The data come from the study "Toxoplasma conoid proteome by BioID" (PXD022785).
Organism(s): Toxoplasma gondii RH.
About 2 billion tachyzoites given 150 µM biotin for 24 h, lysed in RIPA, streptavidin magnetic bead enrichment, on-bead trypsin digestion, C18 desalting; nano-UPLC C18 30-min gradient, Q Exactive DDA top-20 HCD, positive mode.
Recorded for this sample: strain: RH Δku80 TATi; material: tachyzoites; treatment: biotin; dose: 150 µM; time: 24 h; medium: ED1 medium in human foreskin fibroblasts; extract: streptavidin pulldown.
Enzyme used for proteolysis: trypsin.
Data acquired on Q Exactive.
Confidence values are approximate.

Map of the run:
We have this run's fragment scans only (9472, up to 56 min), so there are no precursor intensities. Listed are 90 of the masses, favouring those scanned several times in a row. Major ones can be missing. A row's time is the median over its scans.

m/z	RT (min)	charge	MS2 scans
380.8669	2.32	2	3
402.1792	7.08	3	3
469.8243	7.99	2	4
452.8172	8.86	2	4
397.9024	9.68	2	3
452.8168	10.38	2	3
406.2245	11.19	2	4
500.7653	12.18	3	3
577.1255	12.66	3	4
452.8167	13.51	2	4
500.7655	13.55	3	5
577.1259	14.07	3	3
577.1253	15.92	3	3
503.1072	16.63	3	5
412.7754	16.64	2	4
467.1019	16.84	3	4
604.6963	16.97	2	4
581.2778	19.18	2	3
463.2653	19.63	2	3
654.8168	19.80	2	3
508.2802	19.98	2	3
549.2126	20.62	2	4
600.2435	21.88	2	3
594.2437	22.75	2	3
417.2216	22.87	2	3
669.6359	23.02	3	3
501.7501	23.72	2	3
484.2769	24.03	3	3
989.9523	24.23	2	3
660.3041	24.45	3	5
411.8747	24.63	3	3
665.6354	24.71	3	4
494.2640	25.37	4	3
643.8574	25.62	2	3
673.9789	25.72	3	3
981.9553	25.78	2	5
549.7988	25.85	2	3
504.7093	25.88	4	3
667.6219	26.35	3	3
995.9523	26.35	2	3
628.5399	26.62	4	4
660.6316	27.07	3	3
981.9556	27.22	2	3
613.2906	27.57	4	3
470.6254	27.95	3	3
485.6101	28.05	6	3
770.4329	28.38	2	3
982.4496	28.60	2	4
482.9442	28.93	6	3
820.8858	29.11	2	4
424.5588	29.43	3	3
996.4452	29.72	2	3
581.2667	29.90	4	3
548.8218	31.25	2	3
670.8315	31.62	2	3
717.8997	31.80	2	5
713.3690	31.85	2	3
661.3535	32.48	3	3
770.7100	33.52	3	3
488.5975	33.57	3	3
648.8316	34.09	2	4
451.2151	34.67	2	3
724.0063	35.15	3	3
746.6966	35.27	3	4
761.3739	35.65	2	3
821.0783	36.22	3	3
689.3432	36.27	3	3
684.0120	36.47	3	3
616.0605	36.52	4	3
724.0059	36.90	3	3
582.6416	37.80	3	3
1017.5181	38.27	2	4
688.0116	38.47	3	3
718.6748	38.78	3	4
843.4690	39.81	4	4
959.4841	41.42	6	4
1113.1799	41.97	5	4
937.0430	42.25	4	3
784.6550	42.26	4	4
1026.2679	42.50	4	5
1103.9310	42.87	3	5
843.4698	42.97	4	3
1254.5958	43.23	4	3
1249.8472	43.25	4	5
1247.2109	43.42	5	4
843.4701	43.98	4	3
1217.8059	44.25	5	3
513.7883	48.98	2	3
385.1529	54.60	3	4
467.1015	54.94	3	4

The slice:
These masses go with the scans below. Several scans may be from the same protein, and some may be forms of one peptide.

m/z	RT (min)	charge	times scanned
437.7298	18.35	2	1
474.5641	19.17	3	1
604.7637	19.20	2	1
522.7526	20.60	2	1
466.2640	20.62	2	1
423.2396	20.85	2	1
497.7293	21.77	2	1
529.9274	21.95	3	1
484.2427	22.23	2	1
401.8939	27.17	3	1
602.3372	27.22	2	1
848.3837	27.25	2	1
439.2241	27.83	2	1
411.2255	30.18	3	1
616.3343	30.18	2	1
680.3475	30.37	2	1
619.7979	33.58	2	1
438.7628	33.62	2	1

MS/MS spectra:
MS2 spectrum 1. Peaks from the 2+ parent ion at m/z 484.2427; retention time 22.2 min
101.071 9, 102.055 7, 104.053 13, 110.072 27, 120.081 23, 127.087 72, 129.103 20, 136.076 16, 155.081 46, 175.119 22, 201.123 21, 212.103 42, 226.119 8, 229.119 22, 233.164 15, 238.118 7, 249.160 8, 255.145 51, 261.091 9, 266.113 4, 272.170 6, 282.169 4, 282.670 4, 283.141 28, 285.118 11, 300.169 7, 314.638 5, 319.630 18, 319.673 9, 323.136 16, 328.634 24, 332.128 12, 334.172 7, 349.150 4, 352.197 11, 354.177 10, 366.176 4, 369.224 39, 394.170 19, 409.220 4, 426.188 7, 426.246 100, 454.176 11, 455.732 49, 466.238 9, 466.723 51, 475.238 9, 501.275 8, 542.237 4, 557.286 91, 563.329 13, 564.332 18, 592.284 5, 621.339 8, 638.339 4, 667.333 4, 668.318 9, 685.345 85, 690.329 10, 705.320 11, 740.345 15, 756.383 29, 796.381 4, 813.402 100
Assigned peaks: y1+ at 175.119; y2+ at 272.170; y3+ at 369.224; y4+ at 426.246; y5+ at 557.286; y6+ at 685.345; y7+ at 756.383; y8+ at 813.402; y9++ at 455.732; b2+ at 155.081; b3+ at 212.103; b4+ at 283.141; b6+ at 542.237; y2-NH3+ at 255.145; y3-NH3+ at 352.197; y4-NH3+ at 409.220; y6-NH3+ at 668.318; y8-NH3+ at 796.381; b5-NH3+ at 394.170; a2+ at 127.087; precursor-H2O++ at 475.238; int(PGA) at 226.119; int(PGAQ) at 354.177; Imm-Q at 101.071; Imm-M at 104.053
First choice: GPGAQMGPPR
Confidence: almost certain, 99%
Source protein: Uncharacterized protein (TGRH88_076260, A0A7J6K4C3)

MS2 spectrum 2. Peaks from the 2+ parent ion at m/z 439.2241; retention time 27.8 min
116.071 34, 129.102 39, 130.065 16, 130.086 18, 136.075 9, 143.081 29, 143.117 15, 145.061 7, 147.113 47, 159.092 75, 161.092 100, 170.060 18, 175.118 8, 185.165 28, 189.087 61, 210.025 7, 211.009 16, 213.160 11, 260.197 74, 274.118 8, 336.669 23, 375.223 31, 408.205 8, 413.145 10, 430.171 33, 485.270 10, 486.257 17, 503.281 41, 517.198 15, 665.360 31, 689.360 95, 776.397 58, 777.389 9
Assigned peaks: y1+ at 147.113; y2+ at 260.197; y3+ at 375.223; y4+ at 503.281; y5+ at 689.360; y6+ at 776.397; b2+ at 189.087; y1-H2O+ at 129.102; y1-NH3+ at 130.086; y4-H2O+ at 485.270; y4-NH3+ at 486.257; y5-NH3++ at 336.669; a2+ at 161.092; int(SW) at 274.118; int(WQD) at 430.171; Imm-W at 159.092
First choice: TSWQDLK
Confidence: almost certain, 99%
Source protein: Gbp1p protein, putative (BN1205_072100, B9PLQ7)

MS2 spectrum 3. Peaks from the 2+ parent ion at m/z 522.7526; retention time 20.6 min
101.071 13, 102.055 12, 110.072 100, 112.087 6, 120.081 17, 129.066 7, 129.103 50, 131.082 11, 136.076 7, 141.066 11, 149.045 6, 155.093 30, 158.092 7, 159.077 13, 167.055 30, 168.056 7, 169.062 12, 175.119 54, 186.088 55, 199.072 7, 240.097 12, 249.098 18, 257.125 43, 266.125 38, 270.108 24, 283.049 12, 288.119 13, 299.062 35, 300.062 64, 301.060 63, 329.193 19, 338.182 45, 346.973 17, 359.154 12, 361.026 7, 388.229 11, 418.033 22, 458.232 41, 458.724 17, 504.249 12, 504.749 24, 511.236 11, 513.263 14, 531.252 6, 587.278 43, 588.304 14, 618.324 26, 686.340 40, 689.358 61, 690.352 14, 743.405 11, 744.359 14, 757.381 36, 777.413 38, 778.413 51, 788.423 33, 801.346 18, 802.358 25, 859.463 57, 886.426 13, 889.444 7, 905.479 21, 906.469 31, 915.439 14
Assigned peaks: y1+ at 175.119; y3+ at 329.193; y6+ at 686.340; y7+ at 757.381; y8+ at 886.426; b2+ at 159.077; b3+ at 288.119; b4+ at 359.154; b5+ at 458.232; b6+ at 587.278; y1-NH3+ at 158.092; b2-H2O+ at 141.066; b3-H2O+ at 270.108; a2+ at 131.082; Imm-E at 102.055; Imm-R-NH3 at 112.087
First choice: ASEAVEEGPR
Confidence: almost certain, 99%
Source protein: Trypsin domain-containing protein (TGVEG_262920, V4YUS0)

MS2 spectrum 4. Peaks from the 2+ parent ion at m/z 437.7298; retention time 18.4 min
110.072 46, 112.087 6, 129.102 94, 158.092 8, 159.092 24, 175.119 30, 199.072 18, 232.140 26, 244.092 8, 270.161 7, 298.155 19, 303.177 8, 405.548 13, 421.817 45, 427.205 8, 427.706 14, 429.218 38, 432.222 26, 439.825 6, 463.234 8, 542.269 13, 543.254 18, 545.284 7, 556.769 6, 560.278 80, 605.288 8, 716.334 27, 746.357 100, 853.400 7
Assigned peaks: y1+ at 175.119; y2+ at 232.140; y4+ at 432.222; y5+ at 560.278; y6+ at 746.357; y1-NH3+ at 158.092; y5-H2O+ at 542.269; y5-NH3+ at 543.254; b2-NH3+ at 298.155; precursor-NH3++ at 429.218; Imm-R-NH3 at 112.087; Imm-W at 159.092
First choice: KWQAEGR
Confidence: almost certain, 99%
Source protein: 60S ribosomal protein L10, putative (BN1205_082480, B9PTX0)

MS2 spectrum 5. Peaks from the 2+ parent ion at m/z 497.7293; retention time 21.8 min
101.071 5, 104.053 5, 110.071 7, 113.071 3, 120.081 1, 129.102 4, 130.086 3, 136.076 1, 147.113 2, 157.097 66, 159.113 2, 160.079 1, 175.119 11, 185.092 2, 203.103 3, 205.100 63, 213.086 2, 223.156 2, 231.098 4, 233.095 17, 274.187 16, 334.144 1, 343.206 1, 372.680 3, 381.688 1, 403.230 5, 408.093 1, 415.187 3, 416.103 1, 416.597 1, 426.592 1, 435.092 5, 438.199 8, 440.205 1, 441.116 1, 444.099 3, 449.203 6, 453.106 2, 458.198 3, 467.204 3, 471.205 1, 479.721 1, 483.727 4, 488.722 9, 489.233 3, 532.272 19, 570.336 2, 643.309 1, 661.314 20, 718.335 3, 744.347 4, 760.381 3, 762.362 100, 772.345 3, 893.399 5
Assigned peaks: y1+ at 175.119; y2+ at 274.187; y3+ at 403.230; y4+ at 532.272; y5+ at 661.314; y6+ at 762.362; y6++ at 381.688; y7+ at 893.399; b2+ at 233.095; b3+ at 334.144; y5-H2O+ at 643.309; y6-H2O+ at 744.347; y6-H2O++ at 372.680; y7-H2O++ at 438.199; a2+ at 205.100; precursor-H2O++ at 488.722; int(TE-CO) at 203.103; int(TE-H2O) at 213.086; int(TE) at 231.098; Imm-M at 104.053
First choice: TMTEEEVR
Confidence: almost certain, 99%
Source protein: CELF family protein, putative (BN1205_059020, A0A0F7UNU4)

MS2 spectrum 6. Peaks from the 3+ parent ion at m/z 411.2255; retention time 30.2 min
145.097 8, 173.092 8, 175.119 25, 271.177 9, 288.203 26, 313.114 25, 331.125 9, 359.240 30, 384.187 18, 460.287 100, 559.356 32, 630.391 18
Assigned peaks: y1+ at 175.119; y2+ at 288.203; y3+ at 359.240; y4+ at 460.287; y5+ at 559.356; y6+ at 630.391; b3+ at 331.125; y2-NH3+ at 271.177; b3-H2O+ at 313.114; int(AT-CO) at 145.097; int(AT) at 173.092
First choice: ESNVATAVTALR
Confidence: almost certain, 99%
Source protein: 60S ribosomal protein L10, putative (BN1205_082480, B9PTX0)

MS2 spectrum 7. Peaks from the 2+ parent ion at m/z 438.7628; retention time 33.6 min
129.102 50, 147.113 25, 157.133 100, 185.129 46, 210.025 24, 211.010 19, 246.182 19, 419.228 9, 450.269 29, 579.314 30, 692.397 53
Assigned peaks: y1+ at 147.113; y2+ at 246.182; y4+ at 450.269; y5+ at 579.314; y6+ at 692.397; b2+ at 185.129; y1-H2O+ at 129.102; a2+ at 157.133
First choice: ALLEGFVK
Confidence: almost certain, 99%
Source protein: Cof family hydrolase subfamily protein (BN1205_103640, A0A125YMN2)

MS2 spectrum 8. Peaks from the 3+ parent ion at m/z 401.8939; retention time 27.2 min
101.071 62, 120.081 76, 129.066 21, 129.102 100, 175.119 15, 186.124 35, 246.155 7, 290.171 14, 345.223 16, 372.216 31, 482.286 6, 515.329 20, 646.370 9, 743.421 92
Assigned peaks: y1+ at 175.119; y2+ at 246.155; y3+ at 345.223; y5+ at 515.329; y6+ at 646.370; y7+ at 743.421; y7++ at 372.216; b2+ at 129.066; a2+ at 101.071; int(GK) at 186.124; Imm-F at 120.081
First choice: GAFGKPMGLVAR
Confidence: almost certain, 99%
Source protein: 60S ribosomal protein L10, putative (BN1205_082480, B9PTX0)

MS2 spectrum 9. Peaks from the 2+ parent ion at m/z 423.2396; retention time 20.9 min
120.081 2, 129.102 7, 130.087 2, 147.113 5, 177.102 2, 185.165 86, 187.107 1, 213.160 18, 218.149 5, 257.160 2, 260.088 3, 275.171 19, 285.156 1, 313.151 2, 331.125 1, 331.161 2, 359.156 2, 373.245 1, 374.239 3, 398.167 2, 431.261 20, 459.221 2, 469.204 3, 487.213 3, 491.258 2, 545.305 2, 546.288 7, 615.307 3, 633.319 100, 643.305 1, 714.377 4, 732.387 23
Assigned peaks: y1+ at 147.113; y2+ at 218.149; y3+ at 275.171; y4+ at 374.239; y5+ at 431.261; y6+ at 546.288; y7+ at 633.319; y8+ at 732.387; b2+ at 213.160; y1-H2O+ at 129.102; y1-NH3+ at 130.087; y3-H2O+ at 257.160; y7-H2O+ at 615.307; y8-H2O+ at 714.377; a2+ at 185.165; int(VS) at 187.107; int(SDG) at 260.088; int(GVGA) at 285.156; int(VSDG) at 359.156
First choice: IVSDGVGAK
Confidence: almost certain, 99%
Source protein: 60S ribosomal protein L10, putative (BN1205_082480, B9PTX0)

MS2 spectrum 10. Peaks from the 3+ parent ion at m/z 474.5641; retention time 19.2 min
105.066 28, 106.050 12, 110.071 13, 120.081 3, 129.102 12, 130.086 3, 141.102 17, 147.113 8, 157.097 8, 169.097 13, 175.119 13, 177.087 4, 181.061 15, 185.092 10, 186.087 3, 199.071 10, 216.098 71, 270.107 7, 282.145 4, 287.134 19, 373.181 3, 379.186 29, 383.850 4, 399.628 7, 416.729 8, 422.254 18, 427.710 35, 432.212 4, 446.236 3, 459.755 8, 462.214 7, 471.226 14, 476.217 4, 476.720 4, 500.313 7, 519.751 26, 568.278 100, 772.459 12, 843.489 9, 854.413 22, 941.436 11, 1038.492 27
Assigned peaks: y1+ at 175.119; y4+ at 446.236; y7++ at 379.186; y8+ at 854.413; y8++ at 427.710; y9+ at 941.436; y9++ at 471.226; y10+ at 1038.492; y10++ at 519.751; b2+ at 216.098; b3+ at 287.134; b6+ at 568.278; y9-H2O++ at 462.214; b2-NH3+ at 199.071; b3-NH3+ at 270.107; int(AP-CO) at 141.102; int(PS-CO) at 157.097; int(AP) at 169.097; int(PS) at 185.092; int(PPS) at 282.145; Imm-H at 110.071
First choice: SQAPPSPSSHAAER
Confidence: almost certain, 99%
Source protein: Transmembrane protein (TGRH88_060170, A0A7J6JUG6)

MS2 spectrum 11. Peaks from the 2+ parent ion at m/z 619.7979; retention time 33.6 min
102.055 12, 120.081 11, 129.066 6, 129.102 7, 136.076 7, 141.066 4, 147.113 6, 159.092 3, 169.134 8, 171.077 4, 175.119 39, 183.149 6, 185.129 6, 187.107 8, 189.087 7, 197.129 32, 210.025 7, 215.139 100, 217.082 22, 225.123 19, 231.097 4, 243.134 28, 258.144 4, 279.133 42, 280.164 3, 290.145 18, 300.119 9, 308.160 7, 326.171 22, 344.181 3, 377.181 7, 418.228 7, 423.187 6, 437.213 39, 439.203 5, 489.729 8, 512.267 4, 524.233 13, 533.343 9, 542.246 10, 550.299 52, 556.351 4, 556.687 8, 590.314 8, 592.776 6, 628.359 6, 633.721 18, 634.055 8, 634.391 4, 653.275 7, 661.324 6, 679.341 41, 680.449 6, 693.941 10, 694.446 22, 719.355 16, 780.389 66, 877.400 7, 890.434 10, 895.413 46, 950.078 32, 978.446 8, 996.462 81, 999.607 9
Assigned peaks: y1+ at 175.119; y2+ at 290.145; y3+ at 437.213; y4+ at 550.299; y5+ at 679.341; y6+ at 780.389; y7+ at 895.413; y8+ at 996.462; b2+ at 243.134; b3+ at 344.181; y5-H2O+ at 661.324; y7-H2O+ at 877.400; y7-H2O++ at 439.203; y8-H2O+ at 978.446; y8-H2O++ at 489.729; b2-H2O+ at 225.123; b3-H2O+ at 326.171; b5-H2O+ at 542.246; a1+ at 102.055; a2+ at 215.139; int(TD-CO) at 189.087; int(TD) at 217.082; int(TE) at 231.097; Imm-F at 120.081
First choice: ELTDTELFDR
Confidence: almost certain, 99%
Source protein: Gbp1p protein, putative (BN1205_072100, B9PLQ7)

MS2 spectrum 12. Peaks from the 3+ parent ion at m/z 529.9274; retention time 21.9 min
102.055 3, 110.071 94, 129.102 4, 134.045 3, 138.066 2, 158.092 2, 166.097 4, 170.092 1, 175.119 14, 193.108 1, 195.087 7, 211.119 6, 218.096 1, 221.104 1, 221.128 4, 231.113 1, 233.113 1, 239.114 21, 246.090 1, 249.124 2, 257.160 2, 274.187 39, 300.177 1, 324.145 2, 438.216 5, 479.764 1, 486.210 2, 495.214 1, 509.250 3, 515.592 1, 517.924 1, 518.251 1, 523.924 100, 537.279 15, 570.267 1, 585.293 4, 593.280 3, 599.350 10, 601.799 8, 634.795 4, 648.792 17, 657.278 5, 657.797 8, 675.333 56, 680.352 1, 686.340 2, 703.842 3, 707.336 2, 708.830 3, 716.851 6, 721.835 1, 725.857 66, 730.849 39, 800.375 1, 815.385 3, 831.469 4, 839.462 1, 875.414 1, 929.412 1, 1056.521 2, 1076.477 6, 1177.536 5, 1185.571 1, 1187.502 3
Assigned peaks: y1+ at 175.119; y2+ at 274.187; y5+ at 599.350; y5++ at 300.177; y9++ at 537.279; y10++ at 601.799; y11++ at 675.333; y12++ at 725.857; b2+ at 239.114; b8++ at 495.214; b10++ at 593.280; b11++ at 657.797; b12++ at 707.336; y1-NH3+ at 158.092; y2-NH3+ at 257.160; y9-NH3+ at 1056.521; y10-NH3+ at 1185.571; y12-H2O++ at 716.851; b2-H2O+ at 221.104; b8-H2O++ at 486.210; b11-H2O++ at 648.792; a2+ at 211.119; precursor-H2O+++ at 523.924; int(TF-CO) at 221.128; int(TF-H2O) at 231.113; int(TF) at 249.124; Imm-E at 102.055; Imm-H at 110.071
First choice: HTFEGC[+57.0215]TRPVEVR
Confidence: almost certain, 99%
Source protein: CELF family protein, putative (BN1205_059020, A0A0F7UNU4)

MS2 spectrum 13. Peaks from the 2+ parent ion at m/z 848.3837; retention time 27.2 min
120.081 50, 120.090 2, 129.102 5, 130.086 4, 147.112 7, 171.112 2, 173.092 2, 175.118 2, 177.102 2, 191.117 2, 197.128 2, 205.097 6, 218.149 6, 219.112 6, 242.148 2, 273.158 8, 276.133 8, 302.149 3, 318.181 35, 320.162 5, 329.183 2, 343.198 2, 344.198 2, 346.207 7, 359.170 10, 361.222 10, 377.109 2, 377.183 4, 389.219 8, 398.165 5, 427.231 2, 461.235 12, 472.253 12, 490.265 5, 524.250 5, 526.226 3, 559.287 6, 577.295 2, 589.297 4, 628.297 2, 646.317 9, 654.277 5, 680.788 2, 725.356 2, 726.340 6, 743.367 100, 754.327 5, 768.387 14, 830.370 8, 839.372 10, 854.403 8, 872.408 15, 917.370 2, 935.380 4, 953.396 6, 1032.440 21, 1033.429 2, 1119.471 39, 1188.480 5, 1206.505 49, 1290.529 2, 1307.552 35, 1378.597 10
Assigned peaks: y1+ at 147.112; y2+ at 218.149; y3+ at 346.207; y4+ at 461.235; y5+ at 589.297; y6+ at 646.317; y7+ at 743.367; y8+ at 872.408; y9+ at 1032.440; y10+ at 1119.471; y11+ at 1206.505; y12+ at 1307.552; y12++ at 654.277; y13+ at 1378.597; b2+ at 171.112; b3+ at 318.181; b4+ at 389.219; b5+ at 490.265; b6+ at 577.295; b9+ at 953.396; y1-H2O+ at 129.102; y1-NH3+ at 130.086; y3-NH3+ at 329.183; y7-H2O+ at 725.356; y7-NH3+ at 726.340; y8-H2O+ at 854.403; y12-NH3+ at 1290.529; y13-H2O++ at 680.788; y14-H2O++ at 754.327; b5-H2O+ at 472.253; b6-H2O+ at 559.287; a4+ at 361.222; precursor-H2O++ at 839.372; int(AT) at 173.092; int(GF-CO) at 177.102; int(FA-CO) at 191.117; int(GF) at 205.097; int(FA) at 219.112; int(GFA) at 276.133; int(FAT-H2O) at 302.149; int(FAT) at 320.162; int(SC[+57.0215]E) at 377.109; int(GFAT) at 377.183; int(PGQD) at 398.165; int(PGQDQ) at 526.226; Imm-F at 120.081
First choice: LGFATSSC[+57.0215]EPGQDQAK
Confidence: almost certain, 99%
Source protein: CELF family protein, putative (BN1205_059020, A0A0F7UNU4)

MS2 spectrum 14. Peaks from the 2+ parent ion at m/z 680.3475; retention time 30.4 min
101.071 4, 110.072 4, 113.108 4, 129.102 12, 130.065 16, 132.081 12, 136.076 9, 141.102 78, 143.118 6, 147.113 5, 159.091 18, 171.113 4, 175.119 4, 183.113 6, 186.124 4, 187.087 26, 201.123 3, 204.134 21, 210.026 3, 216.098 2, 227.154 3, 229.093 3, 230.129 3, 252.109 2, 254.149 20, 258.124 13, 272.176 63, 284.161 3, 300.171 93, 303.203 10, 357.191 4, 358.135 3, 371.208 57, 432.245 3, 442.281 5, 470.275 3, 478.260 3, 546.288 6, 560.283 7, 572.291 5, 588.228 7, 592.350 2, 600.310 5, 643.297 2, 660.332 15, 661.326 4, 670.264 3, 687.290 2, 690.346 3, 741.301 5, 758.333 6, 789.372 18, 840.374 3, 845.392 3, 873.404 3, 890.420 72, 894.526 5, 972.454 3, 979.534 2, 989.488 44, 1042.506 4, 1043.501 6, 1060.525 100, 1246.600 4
Assigned peaks: y1+ at 147.113; y2+ at 204.134; y3+ at 303.203; y4+ at 432.245; y5+ at 546.288; y6+ at 660.332; y7+ at 789.372; y8+ at 890.420; y9+ at 989.488; y10+ at 1060.525; y11+ at 1246.600; b2+ at 300.171; b3+ at 371.208; b4+ at 470.275; y1-H2O+ at 129.102; y2-H2O+ at 186.124; y6-NH3+ at 643.297; y9-NH3+ at 972.454; y10-H2O+ at 1042.506; y10-NH3+ at 1043.501; a2+ at 272.176; a4+ at 442.281; int(AV-CO) at 143.118; int(AV) at 171.113; int(VT-H2O) at 183.113; int(VT) at 201.123; int(NN) at 229.093; int(WA-CO) at 230.129; int(WA) at 258.124; int(WAV) at 357.191; int(ENN) at 358.135; Imm-W at 159.091
First choice: LWAVTENNEVGK
Confidence: almost certain, 99%
Source protein: Uncharacterized protein (TGRH88_076260, A0A7J6K4C3)

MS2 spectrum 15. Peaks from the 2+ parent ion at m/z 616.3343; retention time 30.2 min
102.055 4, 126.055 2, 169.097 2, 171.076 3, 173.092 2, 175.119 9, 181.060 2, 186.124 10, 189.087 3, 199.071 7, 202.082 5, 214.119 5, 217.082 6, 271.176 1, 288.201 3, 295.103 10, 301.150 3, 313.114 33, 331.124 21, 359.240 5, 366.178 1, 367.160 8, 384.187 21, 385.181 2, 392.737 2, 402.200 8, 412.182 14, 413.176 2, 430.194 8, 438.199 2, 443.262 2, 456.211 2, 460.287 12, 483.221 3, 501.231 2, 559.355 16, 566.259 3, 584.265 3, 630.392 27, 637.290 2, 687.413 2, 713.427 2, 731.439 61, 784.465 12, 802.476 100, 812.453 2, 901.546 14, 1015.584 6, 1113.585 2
The same neutral mass as scan 6, at another charge and at about the same time. Shared peaks include scan 6's b3+, y1+, y2+, y3+, y4+, y5+ and y6+.
Assigned peaks: y1+ at 175.119; y2+ at 288.201; y3+ at 359.240; y4+ at 460.287; y5+ at 559.355; y6+ at 630.392; y7+ at 731.439; y8+ at 802.476; y9+ at 901.546; y10+ at 1015.584; b2+ at 217.082; b3+ at 331.124; b4+ at 430.194; b5+ at 501.231; y2-NH3+ at 271.176; y4-NH3+ at 443.262; y7-H2O+ at 713.427; y8-H2O+ at 784.465; y8-H2O++ at 392.737; b2-H2O+ at 199.071; b3-H2O+ at 313.114; b4-H2O+ at 412.182; b5-H2O+ at 483.221; b6-H2O+ at 584.265; a1+ at 102.055; a2+ at 189.087; a4+ at 402.200; int(AT) at 173.092; int(NV-CO) at 186.124; int(SN) at 202.082; int(NV) at 214.119; int(SNV) at 301.150
First choice: ESNVATAVTALR
Confidence: almost certain, 99%
Source protein: 60S ribosomal protein L10, putative (BN1205_082480, B9PTX0)

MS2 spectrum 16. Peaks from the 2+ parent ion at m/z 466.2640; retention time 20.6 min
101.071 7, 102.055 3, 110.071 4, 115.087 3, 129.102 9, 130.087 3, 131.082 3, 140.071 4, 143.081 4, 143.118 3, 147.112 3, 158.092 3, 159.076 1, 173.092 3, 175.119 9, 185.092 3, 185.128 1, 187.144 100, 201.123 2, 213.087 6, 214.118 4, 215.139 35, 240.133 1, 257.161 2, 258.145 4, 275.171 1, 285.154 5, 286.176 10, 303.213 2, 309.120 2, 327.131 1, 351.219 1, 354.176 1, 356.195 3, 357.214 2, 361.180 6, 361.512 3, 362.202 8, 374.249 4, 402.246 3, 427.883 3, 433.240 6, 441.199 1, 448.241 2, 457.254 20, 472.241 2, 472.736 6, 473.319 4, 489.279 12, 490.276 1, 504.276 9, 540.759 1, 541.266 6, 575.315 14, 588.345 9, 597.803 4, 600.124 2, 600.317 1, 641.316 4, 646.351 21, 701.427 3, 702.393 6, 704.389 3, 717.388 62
Assigned peaks: y1+ at 147.112; y2+ at 275.171; y3+ at 362.202; y4+ at 433.240; y5+ at 504.276; y6+ at 575.315; y7+ at 646.351; y8+ at 717.388; b2+ at 215.139; b3+ at 286.176; b4+ at 357.214; y1-H2O+ at 129.102; y1-NH3+ at 130.087; y2-H2O+ at 257.161; y2-NH3+ at 258.145; a2+ at 187.144; precursor-H2O++ at 457.254; int(AA-CO) at 115.087; int(AS-CO) at 131.082; int(AA) at 143.081; int(AS) at 159.076; int(LA) at 185.128; int(AAA) at 214.118; int(AAAA) at 285.154; Imm-Q at 101.071
First choice: TLAAAAASQK
Confidence: almost certain, 99%
Source protein: Trypsin domain-containing protein (TGVEG_262920, V4YUS0)

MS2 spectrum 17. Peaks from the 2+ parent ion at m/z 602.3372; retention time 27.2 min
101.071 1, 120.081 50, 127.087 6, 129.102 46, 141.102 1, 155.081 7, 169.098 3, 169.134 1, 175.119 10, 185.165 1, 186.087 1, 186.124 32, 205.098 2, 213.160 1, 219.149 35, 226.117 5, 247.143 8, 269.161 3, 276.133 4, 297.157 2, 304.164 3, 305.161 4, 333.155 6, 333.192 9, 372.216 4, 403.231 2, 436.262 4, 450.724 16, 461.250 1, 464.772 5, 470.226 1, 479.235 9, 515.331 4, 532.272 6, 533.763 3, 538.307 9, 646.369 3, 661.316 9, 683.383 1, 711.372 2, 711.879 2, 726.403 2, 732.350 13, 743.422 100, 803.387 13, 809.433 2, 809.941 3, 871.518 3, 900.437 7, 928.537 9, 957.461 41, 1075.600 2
Same neutral mass as scan 8, in a different charge state and at about the same time. Recurring here: that scan's y1+, y5+, y6+, y7+ and y7++.
Assigned peaks: y1+ at 175.119; y5+ at 515.331; y6+ at 646.369; y7+ at 743.422; y7++ at 372.216; y8+ at 871.518; y8++ at 436.262; y9+ at 928.537; y9++ at 464.772; y10+ at 1075.600; y10++ at 538.307; b3+ at 276.133; b4+ at 333.155; b5+ at 461.250; y7-NH3+ at 726.403; a2+ at 101.071; a4+ at 305.161; int(LV-CO) at 185.165; int(GK) at 186.124; int(FG) at 205.098; int(LV) at 213.160; int(FGK) at 333.192; Imm-F at 120.081
First choice: GAFGKPMGLVAR
Confidence: almost certain, 99%
Source protein: 60S ribosomal protein L10, putative (BN1205_082480, B9PTX0)
Probably mixed in: FVGPAAEEVER [z=2] - b2+ at 247.143; b3+ at 304.164; y3+ at 403.231; y4+ at 532.272; y5+ at 661.316; y6+ at 732.350; y7+ at 803.387; y8+ at 900.437; y9+ at 957.461

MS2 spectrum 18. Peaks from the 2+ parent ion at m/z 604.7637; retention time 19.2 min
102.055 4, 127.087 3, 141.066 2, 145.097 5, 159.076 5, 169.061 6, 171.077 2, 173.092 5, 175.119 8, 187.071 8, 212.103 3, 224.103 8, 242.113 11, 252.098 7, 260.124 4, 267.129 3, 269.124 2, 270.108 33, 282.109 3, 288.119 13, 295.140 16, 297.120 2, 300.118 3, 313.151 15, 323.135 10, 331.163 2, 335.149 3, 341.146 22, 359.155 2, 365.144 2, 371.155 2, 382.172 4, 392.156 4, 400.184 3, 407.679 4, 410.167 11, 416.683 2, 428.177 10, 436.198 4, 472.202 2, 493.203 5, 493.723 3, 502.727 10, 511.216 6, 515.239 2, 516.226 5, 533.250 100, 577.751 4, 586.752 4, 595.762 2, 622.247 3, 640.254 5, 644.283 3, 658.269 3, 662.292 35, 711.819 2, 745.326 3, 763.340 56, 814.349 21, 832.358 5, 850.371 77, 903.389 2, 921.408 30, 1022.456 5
Assigned peaks: y1+ at 175.119; y2+ at 335.149; y3+ at 436.198; y4+ at 533.250; y5+ at 662.292; y6+ at 763.340; y6++ at 382.172; y7+ at 850.371; y8+ at 921.408; y9+ at 1022.456; b2+ at 187.071; b3+ at 288.119; b4+ at 359.155; y4-H2O+ at 515.239; y4-NH3+ at 516.226; y5-H2O+ at 644.283; y5-NH3++ at 323.135; y6-H2O+ at 745.326; y7-H2O+ at 832.358; y7-H2O++ at 416.683; y9-H2O++ at 502.727; b2-H2O+ at 169.061; b3-H2O+ at 270.108; b4-H2O+ at 341.146; b5-H2O+ at 428.177; b7-H2O+ at 658.269; a1+ at 102.055; a2+ at 159.076; a3+ at 260.124; a4+ at 331.163; precursor-H2O++ at 595.762; int(TA-CO) at 145.097; int(TA) at 173.092
First choice: EGTASTEPTC[+57.0215]R
Confidence: almost certain, 99%
Source protein: Gbp1p protein, putative (BN1205_072100, B9PLQ7)

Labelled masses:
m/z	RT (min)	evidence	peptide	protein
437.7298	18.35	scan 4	KWQAEGR	60S ribosomal protein L10, putative (B9PTX0)
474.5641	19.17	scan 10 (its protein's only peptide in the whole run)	SQAPPSPSSHAAER	Transmembrane protein (A0A7J6JUG6) (rests on one peptide)
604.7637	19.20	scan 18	EGTASTEPTC[+57.0215]R	Gbp1p protein, putative (B9PLQ7)
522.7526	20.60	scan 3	ASEAVEEGPR	Trypsin domain-containing protein (V4YUS0)
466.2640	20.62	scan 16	TLAAAAASQK	Trypsin domain-containing protein (V4YUS0)
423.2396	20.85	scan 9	IVSDGVGAK	60S ribosomal protein L10, putative (B9PTX0)
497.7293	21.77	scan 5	TMTEEEVR	CELF family protein, putative (A0A0F7UNU4)
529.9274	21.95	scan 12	HTFEGC[+57.0215]TRPVEVR	CELF family protein, putative (A0A0F7UNU4)
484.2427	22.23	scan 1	GPGAQMGPPR	Uncharacterized protein (A0A7J6K4C3)
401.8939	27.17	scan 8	GAFGKPMGLVAR	60S ribosomal protein L10, putative (B9PTX0)
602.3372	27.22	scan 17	GAFGKPMGLVAR	60S ribosomal protein L10, putative (B9PTX0)
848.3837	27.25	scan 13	LGFATSSC[+57.0215]EPGQDQAK	CELF family protein, putative (A0A0F7UNU4)
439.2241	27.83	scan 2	TSWQDLK	Gbp1p protein, putative (B9PLQ7)
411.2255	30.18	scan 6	ESNVATAVTALR	60S ribosomal protein L10, putative (B9PTX0)
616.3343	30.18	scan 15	ESNVATAVTALR	60S ribosomal protein L10, putative (B9PTX0)
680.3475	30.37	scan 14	LWAVTENNEVGK	Uncharacterized protein (A0A7J6K4C3)
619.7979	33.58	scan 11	ELTDTELFDR	Gbp1p protein, putative (B9PLQ7)
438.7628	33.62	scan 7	ALLEGFVK	Cof family hydrolase subfamily protein (A0A125YMN2)

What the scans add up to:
- Scans 1 and 14: 2 peptides of Uncharacterized protein (TGRH88_076260, A0A7J6K4C3). These scans cover residues 58-67 and 266-277 of its 456 residues.
- Scans 2, 11 and 18: 3 peptides of Gbp1p protein, putative (BN1205_072100, B9PLQ7). These scans cover residues 13-23, 81-90 and 226-232 of its 293 residues.
- Scans 3 and 16: 2 peptides of Trypsin domain-containing protein (TGVEG_262920, V4YUS0). These scans cover residues 141-150 and 726-735 of its 972 residues.
- Scans 4, 6, 8, 9, 15 and 17: 4 peptides of 60S ribosomal protein L10, putative (BN1205_082480, B9PTX0). These scans cover residues 117-128, 142-153 and 183-198 of its 221 residues.
- Scans 5, 12 and 13: 3 peptides of CELF family protein, putative (BN1205_059020, A0A0F7UNU4). These scans cover residues 123-138, 147-154 and 202-214 of its 475 residues.